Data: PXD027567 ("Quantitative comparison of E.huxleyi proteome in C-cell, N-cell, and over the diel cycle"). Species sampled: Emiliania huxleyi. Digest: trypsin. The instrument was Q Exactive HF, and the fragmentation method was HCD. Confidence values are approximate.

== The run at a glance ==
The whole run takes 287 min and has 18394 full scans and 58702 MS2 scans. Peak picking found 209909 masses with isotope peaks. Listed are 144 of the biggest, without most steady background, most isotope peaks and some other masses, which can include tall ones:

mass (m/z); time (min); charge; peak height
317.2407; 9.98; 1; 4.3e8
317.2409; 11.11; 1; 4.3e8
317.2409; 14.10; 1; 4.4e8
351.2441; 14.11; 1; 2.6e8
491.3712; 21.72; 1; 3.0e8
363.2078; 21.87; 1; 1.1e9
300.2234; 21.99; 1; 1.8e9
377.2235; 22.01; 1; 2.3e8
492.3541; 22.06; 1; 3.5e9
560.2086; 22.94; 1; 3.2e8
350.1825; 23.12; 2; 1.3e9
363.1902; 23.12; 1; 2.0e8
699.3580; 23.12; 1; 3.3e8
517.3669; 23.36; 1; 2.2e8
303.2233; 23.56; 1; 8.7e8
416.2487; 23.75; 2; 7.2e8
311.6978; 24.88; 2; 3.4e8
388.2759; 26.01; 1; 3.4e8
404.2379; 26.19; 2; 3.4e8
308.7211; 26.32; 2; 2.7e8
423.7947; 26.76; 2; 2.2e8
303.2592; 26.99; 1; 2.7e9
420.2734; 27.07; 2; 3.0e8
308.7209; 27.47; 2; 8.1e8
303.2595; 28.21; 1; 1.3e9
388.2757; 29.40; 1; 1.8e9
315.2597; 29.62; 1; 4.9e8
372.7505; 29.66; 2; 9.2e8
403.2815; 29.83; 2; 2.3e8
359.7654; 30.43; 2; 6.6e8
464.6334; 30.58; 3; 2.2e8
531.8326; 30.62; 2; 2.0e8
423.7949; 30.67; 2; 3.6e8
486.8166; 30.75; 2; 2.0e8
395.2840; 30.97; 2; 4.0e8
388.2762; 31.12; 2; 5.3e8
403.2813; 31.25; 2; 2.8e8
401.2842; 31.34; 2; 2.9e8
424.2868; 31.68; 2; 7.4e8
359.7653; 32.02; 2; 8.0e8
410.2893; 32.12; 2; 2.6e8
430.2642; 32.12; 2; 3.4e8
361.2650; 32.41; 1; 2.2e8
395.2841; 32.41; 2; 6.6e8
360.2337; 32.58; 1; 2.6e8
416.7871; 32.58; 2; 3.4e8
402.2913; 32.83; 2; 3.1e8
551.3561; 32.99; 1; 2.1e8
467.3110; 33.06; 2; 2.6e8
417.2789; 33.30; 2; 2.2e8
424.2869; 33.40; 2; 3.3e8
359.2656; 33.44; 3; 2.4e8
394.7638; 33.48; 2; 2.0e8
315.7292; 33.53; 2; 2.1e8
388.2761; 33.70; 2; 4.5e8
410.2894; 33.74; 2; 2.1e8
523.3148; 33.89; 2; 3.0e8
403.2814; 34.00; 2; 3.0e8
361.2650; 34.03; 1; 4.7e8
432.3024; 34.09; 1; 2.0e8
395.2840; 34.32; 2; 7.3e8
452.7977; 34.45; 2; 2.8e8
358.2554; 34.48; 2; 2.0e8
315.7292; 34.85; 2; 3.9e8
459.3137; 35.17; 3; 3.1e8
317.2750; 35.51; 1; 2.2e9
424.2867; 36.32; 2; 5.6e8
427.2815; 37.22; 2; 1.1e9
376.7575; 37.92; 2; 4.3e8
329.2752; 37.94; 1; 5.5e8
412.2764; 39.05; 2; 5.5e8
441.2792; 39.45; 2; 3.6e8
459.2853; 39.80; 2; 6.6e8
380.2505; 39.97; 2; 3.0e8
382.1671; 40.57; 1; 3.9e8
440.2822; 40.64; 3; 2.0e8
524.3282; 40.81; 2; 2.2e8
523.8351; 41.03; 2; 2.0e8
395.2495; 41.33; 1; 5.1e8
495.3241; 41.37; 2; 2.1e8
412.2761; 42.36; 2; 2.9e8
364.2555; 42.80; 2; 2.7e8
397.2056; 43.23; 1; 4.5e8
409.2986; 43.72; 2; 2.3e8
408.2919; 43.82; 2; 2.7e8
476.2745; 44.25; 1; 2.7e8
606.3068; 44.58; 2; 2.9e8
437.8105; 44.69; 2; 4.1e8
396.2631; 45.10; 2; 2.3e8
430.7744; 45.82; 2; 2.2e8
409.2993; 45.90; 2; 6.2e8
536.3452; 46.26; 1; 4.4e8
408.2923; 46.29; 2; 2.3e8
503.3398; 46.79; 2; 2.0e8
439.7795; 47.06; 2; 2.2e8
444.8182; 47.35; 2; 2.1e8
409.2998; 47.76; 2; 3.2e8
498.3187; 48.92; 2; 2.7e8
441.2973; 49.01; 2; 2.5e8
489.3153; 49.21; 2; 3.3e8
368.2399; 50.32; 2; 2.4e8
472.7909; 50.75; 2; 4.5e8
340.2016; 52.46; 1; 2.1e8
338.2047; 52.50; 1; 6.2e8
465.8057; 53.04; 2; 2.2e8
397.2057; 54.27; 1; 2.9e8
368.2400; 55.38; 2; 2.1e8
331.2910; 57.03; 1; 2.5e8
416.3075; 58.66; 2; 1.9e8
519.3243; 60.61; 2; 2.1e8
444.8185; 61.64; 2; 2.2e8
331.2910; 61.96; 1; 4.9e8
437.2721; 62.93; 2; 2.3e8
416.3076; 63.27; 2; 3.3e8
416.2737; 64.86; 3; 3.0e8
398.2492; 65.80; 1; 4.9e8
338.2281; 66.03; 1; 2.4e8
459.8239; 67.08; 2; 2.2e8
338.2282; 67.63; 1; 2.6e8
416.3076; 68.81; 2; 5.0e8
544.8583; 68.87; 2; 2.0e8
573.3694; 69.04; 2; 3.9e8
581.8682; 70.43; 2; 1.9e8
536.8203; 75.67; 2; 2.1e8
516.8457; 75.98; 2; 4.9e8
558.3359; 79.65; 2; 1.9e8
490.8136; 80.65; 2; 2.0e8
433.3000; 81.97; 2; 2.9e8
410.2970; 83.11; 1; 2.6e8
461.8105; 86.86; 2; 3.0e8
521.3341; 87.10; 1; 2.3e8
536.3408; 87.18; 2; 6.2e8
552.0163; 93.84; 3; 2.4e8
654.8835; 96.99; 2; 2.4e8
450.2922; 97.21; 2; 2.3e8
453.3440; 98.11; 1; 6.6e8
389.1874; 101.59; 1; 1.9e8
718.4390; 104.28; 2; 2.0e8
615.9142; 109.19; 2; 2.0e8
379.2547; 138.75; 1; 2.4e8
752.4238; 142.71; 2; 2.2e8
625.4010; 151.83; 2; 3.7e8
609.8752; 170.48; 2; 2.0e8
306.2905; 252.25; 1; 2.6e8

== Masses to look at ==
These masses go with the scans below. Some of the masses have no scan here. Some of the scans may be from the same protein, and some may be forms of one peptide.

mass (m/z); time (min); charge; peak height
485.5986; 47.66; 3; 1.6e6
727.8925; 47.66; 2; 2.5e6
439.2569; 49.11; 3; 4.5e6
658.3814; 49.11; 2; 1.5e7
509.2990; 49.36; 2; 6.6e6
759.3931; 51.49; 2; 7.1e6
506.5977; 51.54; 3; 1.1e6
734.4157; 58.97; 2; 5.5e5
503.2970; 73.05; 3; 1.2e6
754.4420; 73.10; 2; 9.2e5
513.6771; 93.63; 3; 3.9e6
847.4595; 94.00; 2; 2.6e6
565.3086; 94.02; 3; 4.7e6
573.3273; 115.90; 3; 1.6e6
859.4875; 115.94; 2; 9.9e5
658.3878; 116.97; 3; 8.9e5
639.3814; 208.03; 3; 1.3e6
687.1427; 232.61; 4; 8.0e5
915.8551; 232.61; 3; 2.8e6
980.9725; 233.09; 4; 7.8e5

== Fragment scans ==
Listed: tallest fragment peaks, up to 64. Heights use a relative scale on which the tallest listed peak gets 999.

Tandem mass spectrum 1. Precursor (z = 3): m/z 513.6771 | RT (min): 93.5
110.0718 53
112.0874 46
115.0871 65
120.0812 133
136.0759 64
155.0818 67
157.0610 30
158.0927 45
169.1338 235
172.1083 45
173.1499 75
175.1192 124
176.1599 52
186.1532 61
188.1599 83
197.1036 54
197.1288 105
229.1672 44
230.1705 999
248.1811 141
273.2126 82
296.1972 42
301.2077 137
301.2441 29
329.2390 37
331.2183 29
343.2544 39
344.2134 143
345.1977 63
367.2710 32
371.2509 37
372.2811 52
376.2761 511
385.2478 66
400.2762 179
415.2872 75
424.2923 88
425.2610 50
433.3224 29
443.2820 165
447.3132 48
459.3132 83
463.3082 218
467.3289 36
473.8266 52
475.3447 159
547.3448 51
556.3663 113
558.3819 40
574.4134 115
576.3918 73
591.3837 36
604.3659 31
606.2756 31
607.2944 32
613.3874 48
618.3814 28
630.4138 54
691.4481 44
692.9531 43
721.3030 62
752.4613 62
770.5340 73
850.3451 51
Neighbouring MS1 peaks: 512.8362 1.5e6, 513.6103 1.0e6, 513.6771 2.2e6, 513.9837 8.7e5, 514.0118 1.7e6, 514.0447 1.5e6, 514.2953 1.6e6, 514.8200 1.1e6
Fragment annotation:
mz,ion
376.28,y1 +K[TMT6plex]
475.34,y2 +V
574.41,y3 +V
770.53,y5 +PV
344.21,b1 +[TMT6plex]-N
443.28,b2 +V
556.37,b3 +L
613.39,b4 +G
385.25,b5++ +R
752.46,b5-NH3
425.26,b6-NH3++
415.29,a2
296.20,internal-PVV
112.09,R-NH3 immonium
230.17,cleaved tag
Proposed peptide: [TMT6plex]-NVLGRPVVVK[TMT6plex] (0.99)

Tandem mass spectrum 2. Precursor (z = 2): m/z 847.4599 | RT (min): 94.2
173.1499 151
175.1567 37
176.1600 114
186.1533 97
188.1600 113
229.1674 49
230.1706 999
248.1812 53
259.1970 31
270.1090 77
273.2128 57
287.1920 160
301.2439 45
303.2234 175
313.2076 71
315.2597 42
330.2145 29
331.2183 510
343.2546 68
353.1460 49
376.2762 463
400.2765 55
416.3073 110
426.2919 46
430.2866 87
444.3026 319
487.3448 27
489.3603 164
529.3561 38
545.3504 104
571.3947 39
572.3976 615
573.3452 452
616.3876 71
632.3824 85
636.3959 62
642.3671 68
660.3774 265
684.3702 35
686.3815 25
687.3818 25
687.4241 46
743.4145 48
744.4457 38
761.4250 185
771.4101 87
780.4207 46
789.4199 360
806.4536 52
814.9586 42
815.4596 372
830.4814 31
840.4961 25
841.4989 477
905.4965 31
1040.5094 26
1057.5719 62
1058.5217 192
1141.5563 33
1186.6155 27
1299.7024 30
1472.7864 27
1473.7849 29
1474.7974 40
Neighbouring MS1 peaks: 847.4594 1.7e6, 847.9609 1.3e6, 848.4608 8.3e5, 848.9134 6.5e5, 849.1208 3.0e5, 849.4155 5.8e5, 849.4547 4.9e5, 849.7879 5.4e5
Fragment annotation:
mz,ion
376.28,y1 +K[TMT6plex]
489.36,y2 +L
636.40,y3 +M[Oxidation]
905.50,y6 +PGD
331.22,b1 +[TMT6plex]-T
444.30,b2 +L
573.35,b3 +E
660.38,b4 +S
789.42,b5 +E
1058.52,b8 +PGD
572.40,y3-CH4SO
687.42,y4-CH4SO
744.45,y5-CH4SO
841.50,y6-CH4SO
1057.57,y8-CH4SO
1186.62,y9-CH4SO
1299.70,y10-CH4SO
426.29,b2-H2O
642.37,b4-H2O
771.41,b5-H2O
1040.51,b8-H2O
1141.56,b9-CH4SO
303.22,a1
416.31,a2
545.35,a3
632.38,a4
761.43,a5
815.46,parent-CH4SO++
270.11,internal-PGD
230.17,cleaved tag
Proposed peptide: [TMT6plex]-TLESEPGDM[Oxidation]LK[TMT6plex] (0.99)

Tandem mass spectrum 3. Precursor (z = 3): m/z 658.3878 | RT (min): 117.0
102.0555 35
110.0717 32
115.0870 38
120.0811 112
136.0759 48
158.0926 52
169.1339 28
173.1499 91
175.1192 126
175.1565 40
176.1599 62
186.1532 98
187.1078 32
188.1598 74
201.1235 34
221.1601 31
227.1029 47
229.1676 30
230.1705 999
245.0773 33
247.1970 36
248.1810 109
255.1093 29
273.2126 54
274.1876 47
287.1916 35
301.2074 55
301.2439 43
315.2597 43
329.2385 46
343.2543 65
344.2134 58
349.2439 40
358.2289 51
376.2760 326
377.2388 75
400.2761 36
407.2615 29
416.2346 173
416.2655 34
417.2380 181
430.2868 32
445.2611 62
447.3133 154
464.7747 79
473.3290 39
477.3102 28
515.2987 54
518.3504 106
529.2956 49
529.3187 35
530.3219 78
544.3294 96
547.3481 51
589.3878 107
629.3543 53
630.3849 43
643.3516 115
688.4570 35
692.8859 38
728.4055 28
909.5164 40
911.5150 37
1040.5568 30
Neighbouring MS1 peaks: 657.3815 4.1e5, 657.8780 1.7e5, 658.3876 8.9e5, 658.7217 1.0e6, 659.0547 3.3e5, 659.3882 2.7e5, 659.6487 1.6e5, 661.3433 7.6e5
Fragment annotation:
mz,ion
376.28,y1 +K[TMT6plex]
447.31,y2 +A
518.35,y3 +A
589.39,y4 +A
688.46,y5 +V
344.21,b1 +[TMT6plex]-N
445.26,b2 +T
544.33,b3 +V
407.26,b5++ +IR
464.77,b6++ +D
529.30,b7++ +E
643.35,b9++ +VE
692.89,b10++ +V
728.41,b11++ +A
430.29,y2-NH3
911.52,b6-NH3
1040.56,b7-NH3
102.06,E immonium
230.17,cleaved tag
Proposed peptide: [TMT6plex]-NTVIRDEVEVAAAK[TMT6plex] (0.99)

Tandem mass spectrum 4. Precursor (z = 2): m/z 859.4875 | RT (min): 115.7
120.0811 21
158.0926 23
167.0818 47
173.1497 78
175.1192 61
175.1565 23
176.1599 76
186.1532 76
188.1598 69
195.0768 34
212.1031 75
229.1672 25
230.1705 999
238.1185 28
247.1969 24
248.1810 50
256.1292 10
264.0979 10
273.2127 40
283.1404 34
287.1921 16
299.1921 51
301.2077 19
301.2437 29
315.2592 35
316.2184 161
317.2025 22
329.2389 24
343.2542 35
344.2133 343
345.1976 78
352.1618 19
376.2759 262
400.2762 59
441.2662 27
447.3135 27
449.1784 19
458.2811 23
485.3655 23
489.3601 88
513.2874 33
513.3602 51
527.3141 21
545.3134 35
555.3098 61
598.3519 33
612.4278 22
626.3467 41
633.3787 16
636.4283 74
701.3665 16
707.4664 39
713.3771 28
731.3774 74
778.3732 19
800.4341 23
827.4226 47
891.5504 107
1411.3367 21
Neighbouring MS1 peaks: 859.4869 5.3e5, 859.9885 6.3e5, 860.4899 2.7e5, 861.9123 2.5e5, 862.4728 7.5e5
Fragment annotation:
mz,ion
376.28,y1 +K[TMT6plex]
489.36,y2 +L
636.43,y3 +F
707.47,y4 +A
891.55,y6 +PS
344.21,b1 +[TMT6plex]-N
441.27,b2 +P
555.31,b3 +N
626.35,b4 +A
713.38,b5 +S
827.42,b6 +N
316.22,a1
527.31,a3
598.35,a4
238.12,internal-PSA-H2O
256.13,internal-PSA
283.14,internal-PNA
120.08,F immonium
230.17,cleaved tag
Proposed peptide: [TMT6plex]-NPNASNPSAFLK[TMT6plex] (0.99)

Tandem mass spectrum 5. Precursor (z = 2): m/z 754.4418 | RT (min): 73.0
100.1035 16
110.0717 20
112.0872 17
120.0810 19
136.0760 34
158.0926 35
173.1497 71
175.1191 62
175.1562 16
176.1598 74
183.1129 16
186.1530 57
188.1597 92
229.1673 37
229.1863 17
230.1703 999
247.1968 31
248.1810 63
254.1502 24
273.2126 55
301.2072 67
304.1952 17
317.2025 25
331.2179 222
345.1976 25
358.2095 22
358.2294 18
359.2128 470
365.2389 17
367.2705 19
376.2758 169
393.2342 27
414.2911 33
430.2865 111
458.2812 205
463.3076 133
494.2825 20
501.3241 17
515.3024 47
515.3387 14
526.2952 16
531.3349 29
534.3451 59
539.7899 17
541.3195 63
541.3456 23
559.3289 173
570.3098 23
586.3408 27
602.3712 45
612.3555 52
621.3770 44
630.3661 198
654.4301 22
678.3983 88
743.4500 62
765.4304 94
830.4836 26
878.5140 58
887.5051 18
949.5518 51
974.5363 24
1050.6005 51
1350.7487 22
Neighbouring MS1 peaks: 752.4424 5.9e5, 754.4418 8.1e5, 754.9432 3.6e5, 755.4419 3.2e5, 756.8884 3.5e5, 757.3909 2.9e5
Fragment annotation:
mz,ion
376.28,y1 +K[TMT6plex]
463.31,y2 +S
534.35,y3 +A
621.38,y4 +S
678.40,y5 +G
765.43,y6 +S
878.51,y7 +L
949.55,y8 +A
1050.60,y9 +T
359.21,b1 +[TMT6plex]-E
458.28,b2 +V
559.33,b3 +T
630.37,b4 +A
743.45,b5 +L
830.48,b6 +S
887.51,b7 +G
974.54,b8 +S
541.32,b3-H2O
612.36,b4-H2O
331.22,a1
430.29,a2
531.33,a3
602.37,a4
230.17,cleaved tag
Proposed peptide: [TMT6plex]-EVTALSGSASK[TMT6plex] (0.99)

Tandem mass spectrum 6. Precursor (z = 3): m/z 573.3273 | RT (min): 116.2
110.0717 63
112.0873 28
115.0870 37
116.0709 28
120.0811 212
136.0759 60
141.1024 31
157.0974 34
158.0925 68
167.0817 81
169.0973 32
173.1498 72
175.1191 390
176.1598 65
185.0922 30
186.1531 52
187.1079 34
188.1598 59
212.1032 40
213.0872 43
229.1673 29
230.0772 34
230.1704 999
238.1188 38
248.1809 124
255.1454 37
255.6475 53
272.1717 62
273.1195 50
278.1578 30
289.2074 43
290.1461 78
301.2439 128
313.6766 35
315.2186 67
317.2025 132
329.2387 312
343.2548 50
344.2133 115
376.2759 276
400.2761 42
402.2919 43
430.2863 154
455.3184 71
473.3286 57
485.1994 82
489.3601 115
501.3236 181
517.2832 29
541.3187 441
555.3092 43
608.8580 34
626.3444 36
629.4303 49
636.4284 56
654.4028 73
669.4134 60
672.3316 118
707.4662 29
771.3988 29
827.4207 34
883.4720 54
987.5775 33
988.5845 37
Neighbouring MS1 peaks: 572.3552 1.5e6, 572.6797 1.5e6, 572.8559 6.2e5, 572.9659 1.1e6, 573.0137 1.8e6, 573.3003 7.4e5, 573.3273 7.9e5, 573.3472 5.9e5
Same neutral mass as scan 4, at another charge and at about the same time. The peaks in common include that scan's b1, b3, b4, b6, y1, y2, y3 and y4.
Fragment annotation:
mz,ion
376.28,y1 +K[TMT6plex]
489.36,y2 +L
636.43,y3 +F
707.47,y4 +A
344.21,b1 +[TMT6plex]-N
555.31,b3 +PN
626.34,b4 +A
827.42,b6 +SN
987.58,y7-H2O
120.08,F immonium
230.17,cleaved tag
988.58,y7-H2O iso1
Proposed peptide: [TMT6plex]-NPNASNPSAFLK[TMT6plex] (0.99)

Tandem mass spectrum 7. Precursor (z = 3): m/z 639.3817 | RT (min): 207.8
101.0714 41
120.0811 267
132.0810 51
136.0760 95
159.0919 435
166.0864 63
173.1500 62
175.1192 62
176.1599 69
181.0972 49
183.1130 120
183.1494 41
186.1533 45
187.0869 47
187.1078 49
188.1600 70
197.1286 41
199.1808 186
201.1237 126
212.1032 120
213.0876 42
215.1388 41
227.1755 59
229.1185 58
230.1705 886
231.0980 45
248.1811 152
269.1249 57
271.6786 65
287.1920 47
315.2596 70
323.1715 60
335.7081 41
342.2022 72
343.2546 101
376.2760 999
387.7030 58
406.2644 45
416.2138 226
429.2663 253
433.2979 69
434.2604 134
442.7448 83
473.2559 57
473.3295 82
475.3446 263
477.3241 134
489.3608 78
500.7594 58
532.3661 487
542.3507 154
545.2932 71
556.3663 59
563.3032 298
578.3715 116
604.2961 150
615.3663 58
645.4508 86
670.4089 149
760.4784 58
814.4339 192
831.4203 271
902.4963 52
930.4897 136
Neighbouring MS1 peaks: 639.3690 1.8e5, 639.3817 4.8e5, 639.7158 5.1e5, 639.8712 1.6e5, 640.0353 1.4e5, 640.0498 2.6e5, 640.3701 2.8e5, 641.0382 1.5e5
Fragment annotation:
mz,ion
376.28,y1 +K[TMT6plex]
475.34,y2 +V
532.37,y3 +G
645.45,y4 +I
760.48,y5 +D
287.19,b1 +[TMT6plex]-G
434.26,b2 +F
563.30,b3 +E
831.42,b6 +PNG
930.49,b7 +V
545.29,b3-H2O
406.26,a2
902.50,a7
269.12,internal-PNG
342.20,internal-LID
120.08,F immonium
230.17,cleaved tag
Proposed peptide: [TMT6plex]-GFEPNGVLIDIGVK[TMT6plex] (0.99)

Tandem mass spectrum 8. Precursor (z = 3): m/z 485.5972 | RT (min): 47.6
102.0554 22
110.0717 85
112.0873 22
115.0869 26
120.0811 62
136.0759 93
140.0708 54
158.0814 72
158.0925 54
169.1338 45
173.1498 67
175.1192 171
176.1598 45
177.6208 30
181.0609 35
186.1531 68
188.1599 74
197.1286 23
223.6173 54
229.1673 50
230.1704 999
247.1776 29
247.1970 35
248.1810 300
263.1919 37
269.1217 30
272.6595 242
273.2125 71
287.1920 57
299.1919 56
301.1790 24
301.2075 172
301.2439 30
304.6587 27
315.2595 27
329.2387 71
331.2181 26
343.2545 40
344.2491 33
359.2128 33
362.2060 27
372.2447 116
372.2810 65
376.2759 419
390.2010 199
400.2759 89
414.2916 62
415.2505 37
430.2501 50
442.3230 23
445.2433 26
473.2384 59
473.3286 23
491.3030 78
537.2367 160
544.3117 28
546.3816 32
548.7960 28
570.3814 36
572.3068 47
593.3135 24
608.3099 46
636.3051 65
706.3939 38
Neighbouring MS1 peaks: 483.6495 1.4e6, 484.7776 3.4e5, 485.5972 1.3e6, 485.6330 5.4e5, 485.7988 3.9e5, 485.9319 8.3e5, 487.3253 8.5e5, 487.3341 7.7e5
Fragment annotation:
mz,ion
376.28,y1 +K[TMT6plex]
491.30,y2 +D
706.39,y4 +SQ
390.20,b1 +[TMT6plex]-C[Carbamidomethyl]
537.24,b2 +M[Oxidation]
636.31,b3 +V
301.18,y3-H2O++
473.24,b2-CH4SO
572.31,b3-CH4SO
362.21,a1
608.31,a3
230.17,cleaved tag
Proposed peptide: [TMT6plex]-C[Carbamidomethyl]M[Oxidation]VISQDK[TMT6plex] (0.99)

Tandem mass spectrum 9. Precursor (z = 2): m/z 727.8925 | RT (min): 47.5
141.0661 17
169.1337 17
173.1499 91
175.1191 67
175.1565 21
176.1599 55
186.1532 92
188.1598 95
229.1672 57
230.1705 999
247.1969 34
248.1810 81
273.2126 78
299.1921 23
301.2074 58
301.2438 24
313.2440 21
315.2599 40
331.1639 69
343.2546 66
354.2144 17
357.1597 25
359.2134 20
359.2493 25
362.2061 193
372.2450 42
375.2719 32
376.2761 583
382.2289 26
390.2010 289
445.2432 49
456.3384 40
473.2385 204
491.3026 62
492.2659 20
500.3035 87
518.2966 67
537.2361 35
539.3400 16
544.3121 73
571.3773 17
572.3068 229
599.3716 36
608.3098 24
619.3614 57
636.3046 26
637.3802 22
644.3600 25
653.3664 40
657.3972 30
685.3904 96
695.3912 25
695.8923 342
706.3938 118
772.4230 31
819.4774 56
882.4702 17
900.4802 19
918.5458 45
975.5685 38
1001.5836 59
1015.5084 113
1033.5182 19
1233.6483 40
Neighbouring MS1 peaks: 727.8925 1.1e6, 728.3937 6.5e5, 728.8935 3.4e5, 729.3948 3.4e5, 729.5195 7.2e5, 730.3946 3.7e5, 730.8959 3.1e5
The same neutral mass as scan 8, at another charge and at about the same time. Shared peaks include that scan's b1, b2, b3, y1, y2 and y4.
Fragment annotation:
mz,ion
376.28,y1 +K[TMT6plex]
491.30,y2 +D
619.36,y3 +Q
706.39,y4 +S
819.48,y5 +I
918.55,y6 +V
390.20,b1 +[TMT6plex]-C[Carbamidomethyl]
537.24,b2 +M[Oxidation]
636.30,b3 +V
359.25,y1-NH3
1001.58,y7-CH4SO
473.24,b2-CH4SO
572.31,b3-CH4SO
685.39,b4-CH4SO
772.42,b5-CH4SO
900.48,b6-CH4SO
1015.51,b7-CH4SO
362.21,a1
608.31,a3
695.89,parent-CH4SO++
230.17,cleaved tag
Proposed peptide: [TMT6plex]-C[Carbamidomethyl]M[Oxidation]VISQDK[TMT6plex] (0.99)

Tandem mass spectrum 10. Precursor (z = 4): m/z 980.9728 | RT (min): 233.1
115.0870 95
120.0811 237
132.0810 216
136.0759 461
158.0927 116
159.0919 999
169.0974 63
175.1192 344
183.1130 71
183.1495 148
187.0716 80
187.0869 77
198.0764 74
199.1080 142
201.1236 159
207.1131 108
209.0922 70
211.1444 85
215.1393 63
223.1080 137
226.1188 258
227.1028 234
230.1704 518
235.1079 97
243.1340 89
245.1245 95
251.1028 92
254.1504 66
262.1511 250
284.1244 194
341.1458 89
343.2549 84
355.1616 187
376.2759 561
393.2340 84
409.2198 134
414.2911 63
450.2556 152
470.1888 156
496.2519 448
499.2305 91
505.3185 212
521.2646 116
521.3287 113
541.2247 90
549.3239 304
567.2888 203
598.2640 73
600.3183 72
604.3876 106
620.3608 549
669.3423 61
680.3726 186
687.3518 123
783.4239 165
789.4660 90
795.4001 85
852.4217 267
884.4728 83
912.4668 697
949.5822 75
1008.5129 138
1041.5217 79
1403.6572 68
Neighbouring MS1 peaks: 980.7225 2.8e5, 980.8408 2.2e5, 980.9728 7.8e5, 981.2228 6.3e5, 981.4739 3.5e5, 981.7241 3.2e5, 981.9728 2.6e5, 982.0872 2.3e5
Fragment annotation:
mz,ion
175.12,y1 +R
262.15,y2 +S
409.22,y3 +F
496.25,y4 +S
567.29,y5 +A
680.37,y6 +I
795.40,y7 +D
852.42,y8 +G
1008.51,y10 +GV
393.23,b1 +[TMT6plex]-Y
450.26,b2 +G
549.32,b3 +V
620.36,b4 +A
783.42,b5 +Y
912.47,b6 +E
158.09,y1-NH3
245.12,y2-NH3
521.33,a3
884.47,a6
169.10,internal-AP
183.11,internal-IS-H2O
187.07,internal-EG
199.11,internal-EP-CO
201.12,internal-IS
207.11,internal-AY-CO
209.09,internal-EP-H2O
215.14,internal-LE-CO
223.11,internal-SY-CO
226.12,internal-PQ
227.10,internal-EP
235.11,internal-AY
243.13,internal-LE
251.10,internal-SY
284.12,internal-PEG
341.15,internal-PEGG
355.16,internal-PQE
470.19,internal-PQED
541.22,internal-PQEDA
598.26,internal-PEGGWA
120.08,F immonium
136.08,Y immonium
159.09,W immonium
230.17,cleaved tag
Proposed peptide: [TMT6plex]-YGVAYEPEGGWAPQEDAISYADLEAGVGDIASFSR picked at isotope +1 (0.90)

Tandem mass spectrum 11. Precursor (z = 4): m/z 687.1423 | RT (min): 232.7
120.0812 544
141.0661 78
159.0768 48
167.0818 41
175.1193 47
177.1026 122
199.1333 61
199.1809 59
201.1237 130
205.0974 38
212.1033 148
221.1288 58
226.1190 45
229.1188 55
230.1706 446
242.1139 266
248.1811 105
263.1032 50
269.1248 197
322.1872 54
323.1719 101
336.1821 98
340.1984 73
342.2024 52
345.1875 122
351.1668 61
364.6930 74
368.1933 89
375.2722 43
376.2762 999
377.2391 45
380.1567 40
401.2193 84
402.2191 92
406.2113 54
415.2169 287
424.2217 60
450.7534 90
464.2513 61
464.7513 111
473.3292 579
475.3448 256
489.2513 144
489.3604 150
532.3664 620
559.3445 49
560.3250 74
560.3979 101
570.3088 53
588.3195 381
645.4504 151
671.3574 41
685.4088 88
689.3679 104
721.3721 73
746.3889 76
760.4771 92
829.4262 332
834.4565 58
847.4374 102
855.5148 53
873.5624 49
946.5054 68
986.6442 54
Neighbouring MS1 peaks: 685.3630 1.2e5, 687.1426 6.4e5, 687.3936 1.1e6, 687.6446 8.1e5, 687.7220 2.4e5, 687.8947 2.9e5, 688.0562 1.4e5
Relative to scan 7, this peptide measures about 829.42 Da heavier. Shared peaks include scan 7's y1, y2, y3, y4 and y5.
Fragment annotation:
mz,ion
376.28,y1 +K[TMT6plex]
475.34,y2 +V
532.37,y3 +G
645.45,y4 +I
760.48,y5 +D
873.56,y6 +I
986.64,y7 +L
402.22,b2 +[TMT6plex]-GD
489.25,b3 +S
588.32,b4 +V
689.37,b5 +T
746.39,b6 +G
847.44,b7 +T
946.51,b8 +V
570.31,b4-H2O
671.36,b5-H2O
829.43,b7-H2O
560.33,a4
141.07,internal-TG-H2O
159.08,internal-TG
177.10,internal-GF-CO
201.12,internal-VT
205.10,internal-GF
212.10,internal-PN
229.12,internal-ID
269.12,internal-PNG
342.20,internal-LID
368.19,internal-PNGV
120.08,F immonium
230.17,cleaved tag
Proposed peptide: [TMT6plex]-GDSVTGTVLGFEPNGVLIDIGVK[TMT6plex] (0.99)

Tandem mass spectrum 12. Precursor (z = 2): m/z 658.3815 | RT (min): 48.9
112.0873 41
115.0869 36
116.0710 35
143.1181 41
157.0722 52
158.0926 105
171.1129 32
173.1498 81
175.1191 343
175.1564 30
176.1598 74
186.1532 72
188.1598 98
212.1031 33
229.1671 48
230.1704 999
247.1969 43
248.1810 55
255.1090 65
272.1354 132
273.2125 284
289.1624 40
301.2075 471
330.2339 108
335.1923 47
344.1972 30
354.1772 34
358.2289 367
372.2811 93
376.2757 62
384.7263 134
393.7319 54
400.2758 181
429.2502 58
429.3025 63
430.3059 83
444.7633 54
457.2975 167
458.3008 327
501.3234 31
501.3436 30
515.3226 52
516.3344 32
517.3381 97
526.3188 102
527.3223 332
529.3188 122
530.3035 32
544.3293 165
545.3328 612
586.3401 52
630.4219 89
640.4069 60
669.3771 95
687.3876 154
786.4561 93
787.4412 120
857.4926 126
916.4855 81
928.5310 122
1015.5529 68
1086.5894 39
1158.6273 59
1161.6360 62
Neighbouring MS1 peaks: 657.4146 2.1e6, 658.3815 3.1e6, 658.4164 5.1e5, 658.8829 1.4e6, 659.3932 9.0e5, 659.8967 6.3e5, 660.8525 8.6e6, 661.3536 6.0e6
Fragment annotation:
mz,ion
175.12,y1 +R
289.16,y2 +N
530.30,y5 +AAV
787.44,y8 +GTV
916.49,y9 +E
1015.55,y10 +V
301.21,b1 +[TMT6plex]-A
400.28,b2 +V
529.32,b3 +E
586.34,b4 +G
687.39,b5 +T
786.46,b6 +V
857.49,b7 +A
928.53,b8 +A
158.09,y1-NH3
272.14,y2-NH3
669.38,b5-H2O
273.21,a1
372.28,a2
501.32,a3
112.09,R-NH3 immonium
230.17,cleaved tag
Proposed peptide: [TMT6plex]-AVEGTVAAVNR (0.99)

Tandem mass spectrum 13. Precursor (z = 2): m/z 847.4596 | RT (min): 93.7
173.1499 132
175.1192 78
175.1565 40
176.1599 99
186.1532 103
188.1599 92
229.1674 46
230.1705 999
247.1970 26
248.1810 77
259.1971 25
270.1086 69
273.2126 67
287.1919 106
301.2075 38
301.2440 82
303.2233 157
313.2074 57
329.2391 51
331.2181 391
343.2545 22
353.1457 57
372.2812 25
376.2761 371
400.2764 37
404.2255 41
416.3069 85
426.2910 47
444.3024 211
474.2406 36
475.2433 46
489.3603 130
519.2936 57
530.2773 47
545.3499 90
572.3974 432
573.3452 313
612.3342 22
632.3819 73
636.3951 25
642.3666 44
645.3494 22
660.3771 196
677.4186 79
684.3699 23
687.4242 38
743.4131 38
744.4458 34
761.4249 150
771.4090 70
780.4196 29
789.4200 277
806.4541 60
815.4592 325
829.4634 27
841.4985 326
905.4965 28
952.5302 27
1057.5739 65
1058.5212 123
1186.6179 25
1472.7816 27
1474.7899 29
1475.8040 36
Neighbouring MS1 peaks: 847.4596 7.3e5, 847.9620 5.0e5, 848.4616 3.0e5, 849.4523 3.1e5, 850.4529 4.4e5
Same precursor as scan 2. The peaks in common include that scan's b3, b4, b5, b8, y1, y2, y3 and y6.
Fragment annotation:
mz,ion
376.28,y1 +K[TMT6plex]
489.36,y2 +L
636.40,y3 +M[Oxidation]
905.50,y6 +PGD
331.22,b1 +[TMT6plex]-T
444.30,b2 +L
573.35,b3 +E
660.38,b4 +S
789.42,b5 +E
1058.52,b8 +PGD
572.40,y3-CH4SO
687.42,y4-CH4SO
744.45,y5-CH4SO
841.50,y6-CH4SO
1057.57,y8-CH4SO
1186.62,y9-CH4SO
426.29,b2-H2O
642.37,b4-H2O
771.41,b5-H2O
303.22,a1
416.31,a2
545.35,a3
632.38,a4
761.42,a5
815.46,parent-CH4SO++
270.11,internal-PGD
230.17,cleaved tag
Proposed peptide: [TMT6plex]-TLESEPGDM[Oxidation]LK[TMT6plex] (0.99)

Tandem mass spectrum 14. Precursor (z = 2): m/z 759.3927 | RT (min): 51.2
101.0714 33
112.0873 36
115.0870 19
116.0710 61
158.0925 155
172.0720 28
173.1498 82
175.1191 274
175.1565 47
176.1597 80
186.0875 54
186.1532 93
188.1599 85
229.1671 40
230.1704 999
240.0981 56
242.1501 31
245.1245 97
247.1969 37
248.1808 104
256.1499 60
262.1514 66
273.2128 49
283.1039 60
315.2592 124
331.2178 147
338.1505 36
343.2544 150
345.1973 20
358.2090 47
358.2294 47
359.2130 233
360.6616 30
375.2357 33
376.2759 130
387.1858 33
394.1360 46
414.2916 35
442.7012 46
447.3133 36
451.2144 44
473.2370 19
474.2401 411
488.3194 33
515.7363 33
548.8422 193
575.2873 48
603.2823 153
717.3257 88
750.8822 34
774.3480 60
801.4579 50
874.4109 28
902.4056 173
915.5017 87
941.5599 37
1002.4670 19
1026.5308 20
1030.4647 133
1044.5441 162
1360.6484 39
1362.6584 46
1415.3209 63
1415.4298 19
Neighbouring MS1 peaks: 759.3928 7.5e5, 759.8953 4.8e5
Fragment annotation:
mz,ion
175.12,y1 +R
262.15,y2 +S
375.24,y3 +L
488.32,y4 +L
801.46,y7 +GQQ
915.50,y8 +N
1044.54,y9 +E
359.21,b1 +[TMT6plex]-E
474.24,b2 +D
603.28,b3 +E
717.33,b4 +N
774.35,b5 +G
902.41,b6 +Q
1030.46,b7 +Q
158.09,y1-NH3
245.12,y2-NH3
358.21,y3-NH3
1026.53,y9-H2O
331.22,a1
575.29,a3
874.41,a6
1002.47,a7
750.88,parent-NH3++
172.07,internal-NG
186.09,internal-GQ
242.15,internal-QL
101.07,Q immonium
112.09,R-NH3 immonium
230.17,cleaved tag
Proposed peptide: [TMT6plex]-EDENGQQLLSR (0.99)

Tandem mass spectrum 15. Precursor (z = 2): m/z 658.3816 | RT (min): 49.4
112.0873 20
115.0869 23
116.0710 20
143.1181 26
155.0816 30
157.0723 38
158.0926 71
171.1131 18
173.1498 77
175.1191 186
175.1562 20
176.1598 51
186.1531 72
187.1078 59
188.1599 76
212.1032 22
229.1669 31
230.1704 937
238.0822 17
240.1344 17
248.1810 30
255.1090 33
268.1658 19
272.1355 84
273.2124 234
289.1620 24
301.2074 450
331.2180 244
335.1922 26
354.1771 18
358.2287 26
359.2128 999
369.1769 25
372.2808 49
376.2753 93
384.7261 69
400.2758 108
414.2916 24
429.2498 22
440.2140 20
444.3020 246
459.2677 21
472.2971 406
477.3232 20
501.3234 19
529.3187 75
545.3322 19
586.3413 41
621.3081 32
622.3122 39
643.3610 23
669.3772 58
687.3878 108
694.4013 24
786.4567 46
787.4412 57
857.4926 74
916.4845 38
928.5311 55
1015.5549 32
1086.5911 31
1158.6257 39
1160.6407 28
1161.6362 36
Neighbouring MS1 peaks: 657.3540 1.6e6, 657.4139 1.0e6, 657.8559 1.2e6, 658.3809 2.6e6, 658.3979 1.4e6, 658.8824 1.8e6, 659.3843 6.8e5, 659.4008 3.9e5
The same precursor as scan 12. The peaks in common include that scan's b6, b7, b8, y1, y2, y8, y9 and y10.
Fragment annotation:
mz,ion
175.12,y1 +R
289.16,y2 +N
459.27,y4 +AV
787.44,y8
916.48,y9 +E
1015.55,y10 +V
301.21,b1 +[TMT6plex]-A
400.28,b2 +V
529.32,b3 +E
586.34,b4 +G
687.39,b5 +T
786.46,b6 +V
857.49,b7 +A
928.53,b8 +A
158.09,y1-NH3
272.14,y2-NH3
669.38,b5-H2O
273.21,a1
372.28,a2
501.32,a3
112.09,R-NH3 immonium
230.17,cleaved tag
Proposed peptide: [TMT6plex]-AVEGTVAAVNR (0.99)

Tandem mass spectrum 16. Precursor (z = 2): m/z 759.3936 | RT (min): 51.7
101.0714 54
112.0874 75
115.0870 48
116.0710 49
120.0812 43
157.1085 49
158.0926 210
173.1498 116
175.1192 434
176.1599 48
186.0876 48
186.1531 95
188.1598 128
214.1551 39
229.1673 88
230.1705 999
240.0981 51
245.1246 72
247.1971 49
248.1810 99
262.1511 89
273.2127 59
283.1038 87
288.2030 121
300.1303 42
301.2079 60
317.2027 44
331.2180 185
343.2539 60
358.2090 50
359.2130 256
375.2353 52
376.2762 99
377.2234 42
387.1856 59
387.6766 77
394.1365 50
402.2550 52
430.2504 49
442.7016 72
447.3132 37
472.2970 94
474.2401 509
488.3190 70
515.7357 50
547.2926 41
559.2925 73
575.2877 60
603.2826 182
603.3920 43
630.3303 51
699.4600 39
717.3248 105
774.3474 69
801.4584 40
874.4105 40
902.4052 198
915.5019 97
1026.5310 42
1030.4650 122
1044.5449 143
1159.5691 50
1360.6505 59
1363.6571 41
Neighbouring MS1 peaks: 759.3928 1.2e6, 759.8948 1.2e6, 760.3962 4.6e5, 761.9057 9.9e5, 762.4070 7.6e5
Same precursor as scan 14. Recurring here: that scan's b7, y1, y2, y3, y4, y7, y8 and y9.
Fragment annotation:
mz,ion
175.12,y1 +R
262.15,y2 +S
375.24,y3 +L
488.32,y4 +L
801.46,y7 +GQQ
915.50,y8 +N
1044.54,y9 +E
1159.57,y10 +D
359.21,b1 +[TMT6plex]-E
474.24,b2 +D
603.28,b3 +E
717.32,b4 +N
774.35,b5 +G
902.41,b6 +Q
1030.47,b7 +Q
157.11,y1-H2O
158.09,y1-NH3
245.12,y2-NH3
358.21,y3-NH3
1026.53,y9-H2O
331.22,a1
575.29,a3
874.41,a6
186.09,internal-GQ
300.13,internal-NGQ
101.07,Q immonium
112.09,R-NH3 immonium
230.17,cleaved tag
Proposed peptide: [TMT6plex]-EDENGQQLLSR (0.99)

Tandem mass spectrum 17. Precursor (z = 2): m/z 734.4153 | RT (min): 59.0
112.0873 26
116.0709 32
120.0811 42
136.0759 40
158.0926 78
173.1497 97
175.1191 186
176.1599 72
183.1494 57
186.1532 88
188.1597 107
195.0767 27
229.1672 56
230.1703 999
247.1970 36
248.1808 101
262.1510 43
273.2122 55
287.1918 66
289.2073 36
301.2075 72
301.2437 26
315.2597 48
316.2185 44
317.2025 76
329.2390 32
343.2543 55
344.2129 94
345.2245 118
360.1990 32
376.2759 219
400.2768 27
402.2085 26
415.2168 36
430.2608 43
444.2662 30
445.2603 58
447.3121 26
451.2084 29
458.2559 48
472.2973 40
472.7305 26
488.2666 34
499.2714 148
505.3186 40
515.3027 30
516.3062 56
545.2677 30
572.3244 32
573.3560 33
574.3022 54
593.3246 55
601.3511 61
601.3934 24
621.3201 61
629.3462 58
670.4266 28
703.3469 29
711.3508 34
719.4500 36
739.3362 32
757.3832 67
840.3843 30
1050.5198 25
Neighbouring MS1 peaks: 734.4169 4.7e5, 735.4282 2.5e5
Fragment annotation:
mz,ion
376.28,y1 +K[TMT6plex]
505.32,y2 +E
719.45,y4 +TL
344.21,b1 +[TMT6plex]-N
458.26,b2 +N
621.32,b3 +Y
316.22,a1
430.26,a2
593.32,a3
136.08,Y immonium
230.17,cleaved tag
Proposed peptide: [TMT6plex]-NNYQTLEK[TMT6plex] (0.98)

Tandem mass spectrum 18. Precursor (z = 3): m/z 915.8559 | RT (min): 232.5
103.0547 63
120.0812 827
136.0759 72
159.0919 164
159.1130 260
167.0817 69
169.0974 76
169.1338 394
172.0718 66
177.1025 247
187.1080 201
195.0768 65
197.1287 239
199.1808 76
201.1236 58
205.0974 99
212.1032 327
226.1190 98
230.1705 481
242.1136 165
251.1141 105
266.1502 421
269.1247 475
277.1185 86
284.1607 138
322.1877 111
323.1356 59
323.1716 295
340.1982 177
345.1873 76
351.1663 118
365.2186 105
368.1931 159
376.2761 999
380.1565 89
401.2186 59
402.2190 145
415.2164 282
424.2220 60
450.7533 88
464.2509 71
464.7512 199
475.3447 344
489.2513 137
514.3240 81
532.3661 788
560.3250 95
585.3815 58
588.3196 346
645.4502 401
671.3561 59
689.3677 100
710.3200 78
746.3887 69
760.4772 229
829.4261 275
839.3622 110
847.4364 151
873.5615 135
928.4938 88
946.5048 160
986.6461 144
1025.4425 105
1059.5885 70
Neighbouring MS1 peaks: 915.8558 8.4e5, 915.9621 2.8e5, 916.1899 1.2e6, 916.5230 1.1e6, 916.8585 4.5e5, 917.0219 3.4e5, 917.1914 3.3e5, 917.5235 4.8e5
Same neutral mass as scan 11, in a different charge state and at about the same time. The peaks in common include scan 11's b8, y1, y2, y3, y4, y5, y6 and y7.
Fragment annotation:
mz,ion
376.28,y1 +K[TMT6plex]
475.34,y2 +V
532.37,y3 +G
645.45,y4 +I
760.48,y5 +D
873.56,y6 +I
986.65,y7 +L
402.22,b2 +[TMT6plex]-GD
489.25,b3 +S
588.32,b4 +V
689.37,b5 +T
746.39,b6 +G
847.44,b7 +T
946.50,b8 +V
1059.59,b9 +L
671.36,b5-H2O
829.43,b7-H2O
928.49,b8-H2O
560.33,a4
159.11,internal-SV-CO
169.10,internal-SV-H2O
172.07,internal-NG
177.10,internal-GF-CO
187.11,internal-SV
201.12,internal-VT
205.10,internal-GF
212.10,internal-PN
269.12,internal-PNG
277.12,internal-FE
368.19,internal-PNGV
120.08,F immonium
230.17,cleaved tag
Proposed peptide: [TMT6plex]-GDSVTGTVLGFEPNGVLIDIGVK[TMT6plex] (0.99)

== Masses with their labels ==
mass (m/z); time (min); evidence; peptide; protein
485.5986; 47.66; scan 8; [TMT6plex]-C[Carbamidomethyl]M[Oxidation]VISQDK[TMT6plex]; S1 motif domain-containing protein (R1B4C7)
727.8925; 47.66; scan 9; [TMT6plex]-C[Carbamidomethyl]M[Oxidation]VISQDK[TMT6plex]; S1 motif domain-containing protein (R1B4C7)
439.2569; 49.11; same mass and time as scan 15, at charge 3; [TMT6plex]-AVEGTVAAVNR; S1 motif domain-containing protein (R1B4C7)
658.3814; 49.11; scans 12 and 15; [TMT6plex]-AVEGTVAAVNR; S1 motif domain-containing protein (R1B4C7)
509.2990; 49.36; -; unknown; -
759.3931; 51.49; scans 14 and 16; [TMT6plex]-EDENGQQLLSR; S1 motif domain-containing protein (R1B4C7)
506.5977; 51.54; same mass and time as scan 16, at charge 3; [TMT6plex]-EDENGQQLLSR; S1 motif domain-containing protein (R1B4C7)
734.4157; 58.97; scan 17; [TMT6plex]-NNYQTLEK[TMT6plex]; ADF-H domain-containing protein (R1G0A2)
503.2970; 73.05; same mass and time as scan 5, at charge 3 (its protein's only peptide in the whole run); [TMT6plex]-EVTALSGSASK[TMT6plex]; Alcohol dehydrogenase-like N-terminal domain-containing protein (R1DX73) (rests on one peptide)
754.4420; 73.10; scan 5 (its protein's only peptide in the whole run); [TMT6plex]-EVTALSGSASK[TMT6plex]; Alcohol dehydrogenase-like N-terminal domain-containing protein (R1DX73) (rests on one peptide)
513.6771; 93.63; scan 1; [TMT6plex]-NVLGRPVVVK[TMT6plex]; Sm domain-containing protein (R1DYR5)
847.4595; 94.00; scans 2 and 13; [TMT6plex]-TLESEPGDM[Oxidation]LK[TMT6plex]; S1 motif domain-containing protein (R1B4C7)
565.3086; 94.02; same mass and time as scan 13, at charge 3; [TMT6plex]-TLESEPGDM[Oxidation]LK[TMT6plex]; S1 motif domain-containing protein (R1B4C7)
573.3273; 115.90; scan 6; [TMT6plex]-NPNASNPSAFLK[TMT6plex]; Sm domain-containing protein (R1DYR5)
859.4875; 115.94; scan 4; [TMT6plex]-NPNASNPSAFLK[TMT6plex]; Sm domain-containing protein (R1DYR5)
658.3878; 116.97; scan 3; [TMT6plex]-NTVIRDEVEVAAAK[TMT6plex]; ADF-H domain-containing protein (R1G0A2)
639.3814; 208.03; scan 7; [TMT6plex]-GFEPNGVLIDIGVK[TMT6plex]; S1 motif domain-containing protein (R1B4C7)
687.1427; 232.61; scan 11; [TMT6plex]-GDSVTGTVLGFEPNGVLIDIGVK[TMT6plex]; S1 motif domain-containing protein (R1B4C7)
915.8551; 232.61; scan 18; [TMT6plex]-GDSVTGTVLGFEPNGVLIDIGVK[TMT6plex]; S1 motif domain-containing protein (R1B4C7)
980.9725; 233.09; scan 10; [TMT6plex]-YGVAYEPEGGWAPQEDAISYADLEAGVGDIASFSR picked at isotope +1; S1 motif domain-containing protein (R1B4C7)

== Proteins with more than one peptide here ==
- Scans 1, 4 and 6: 2 peptides of Sm domain-containing protein (EMIHUDRAFT_71170, R1DYR5). These scans cover residues 4-25 of its 83 residues.
- Scans 2, 7, 8, 9, 10, 11, 12, 13, 14, 15, 16 and 18: 7 peptides of S1 motif domain-containing protein (EMIHUDRAFT_69198, R1B4C7). These scans cover residues 5-62, 98-108, 127-137, 253-260 and 271-281 of its 442 residues.
- Scans 3 and 17: 2 peptides of ADF-H domain-containing protein (EMIHUDRAFT_431653, R1G0A2). These scans cover residues 164-171 and 208-221 of its 225 residues.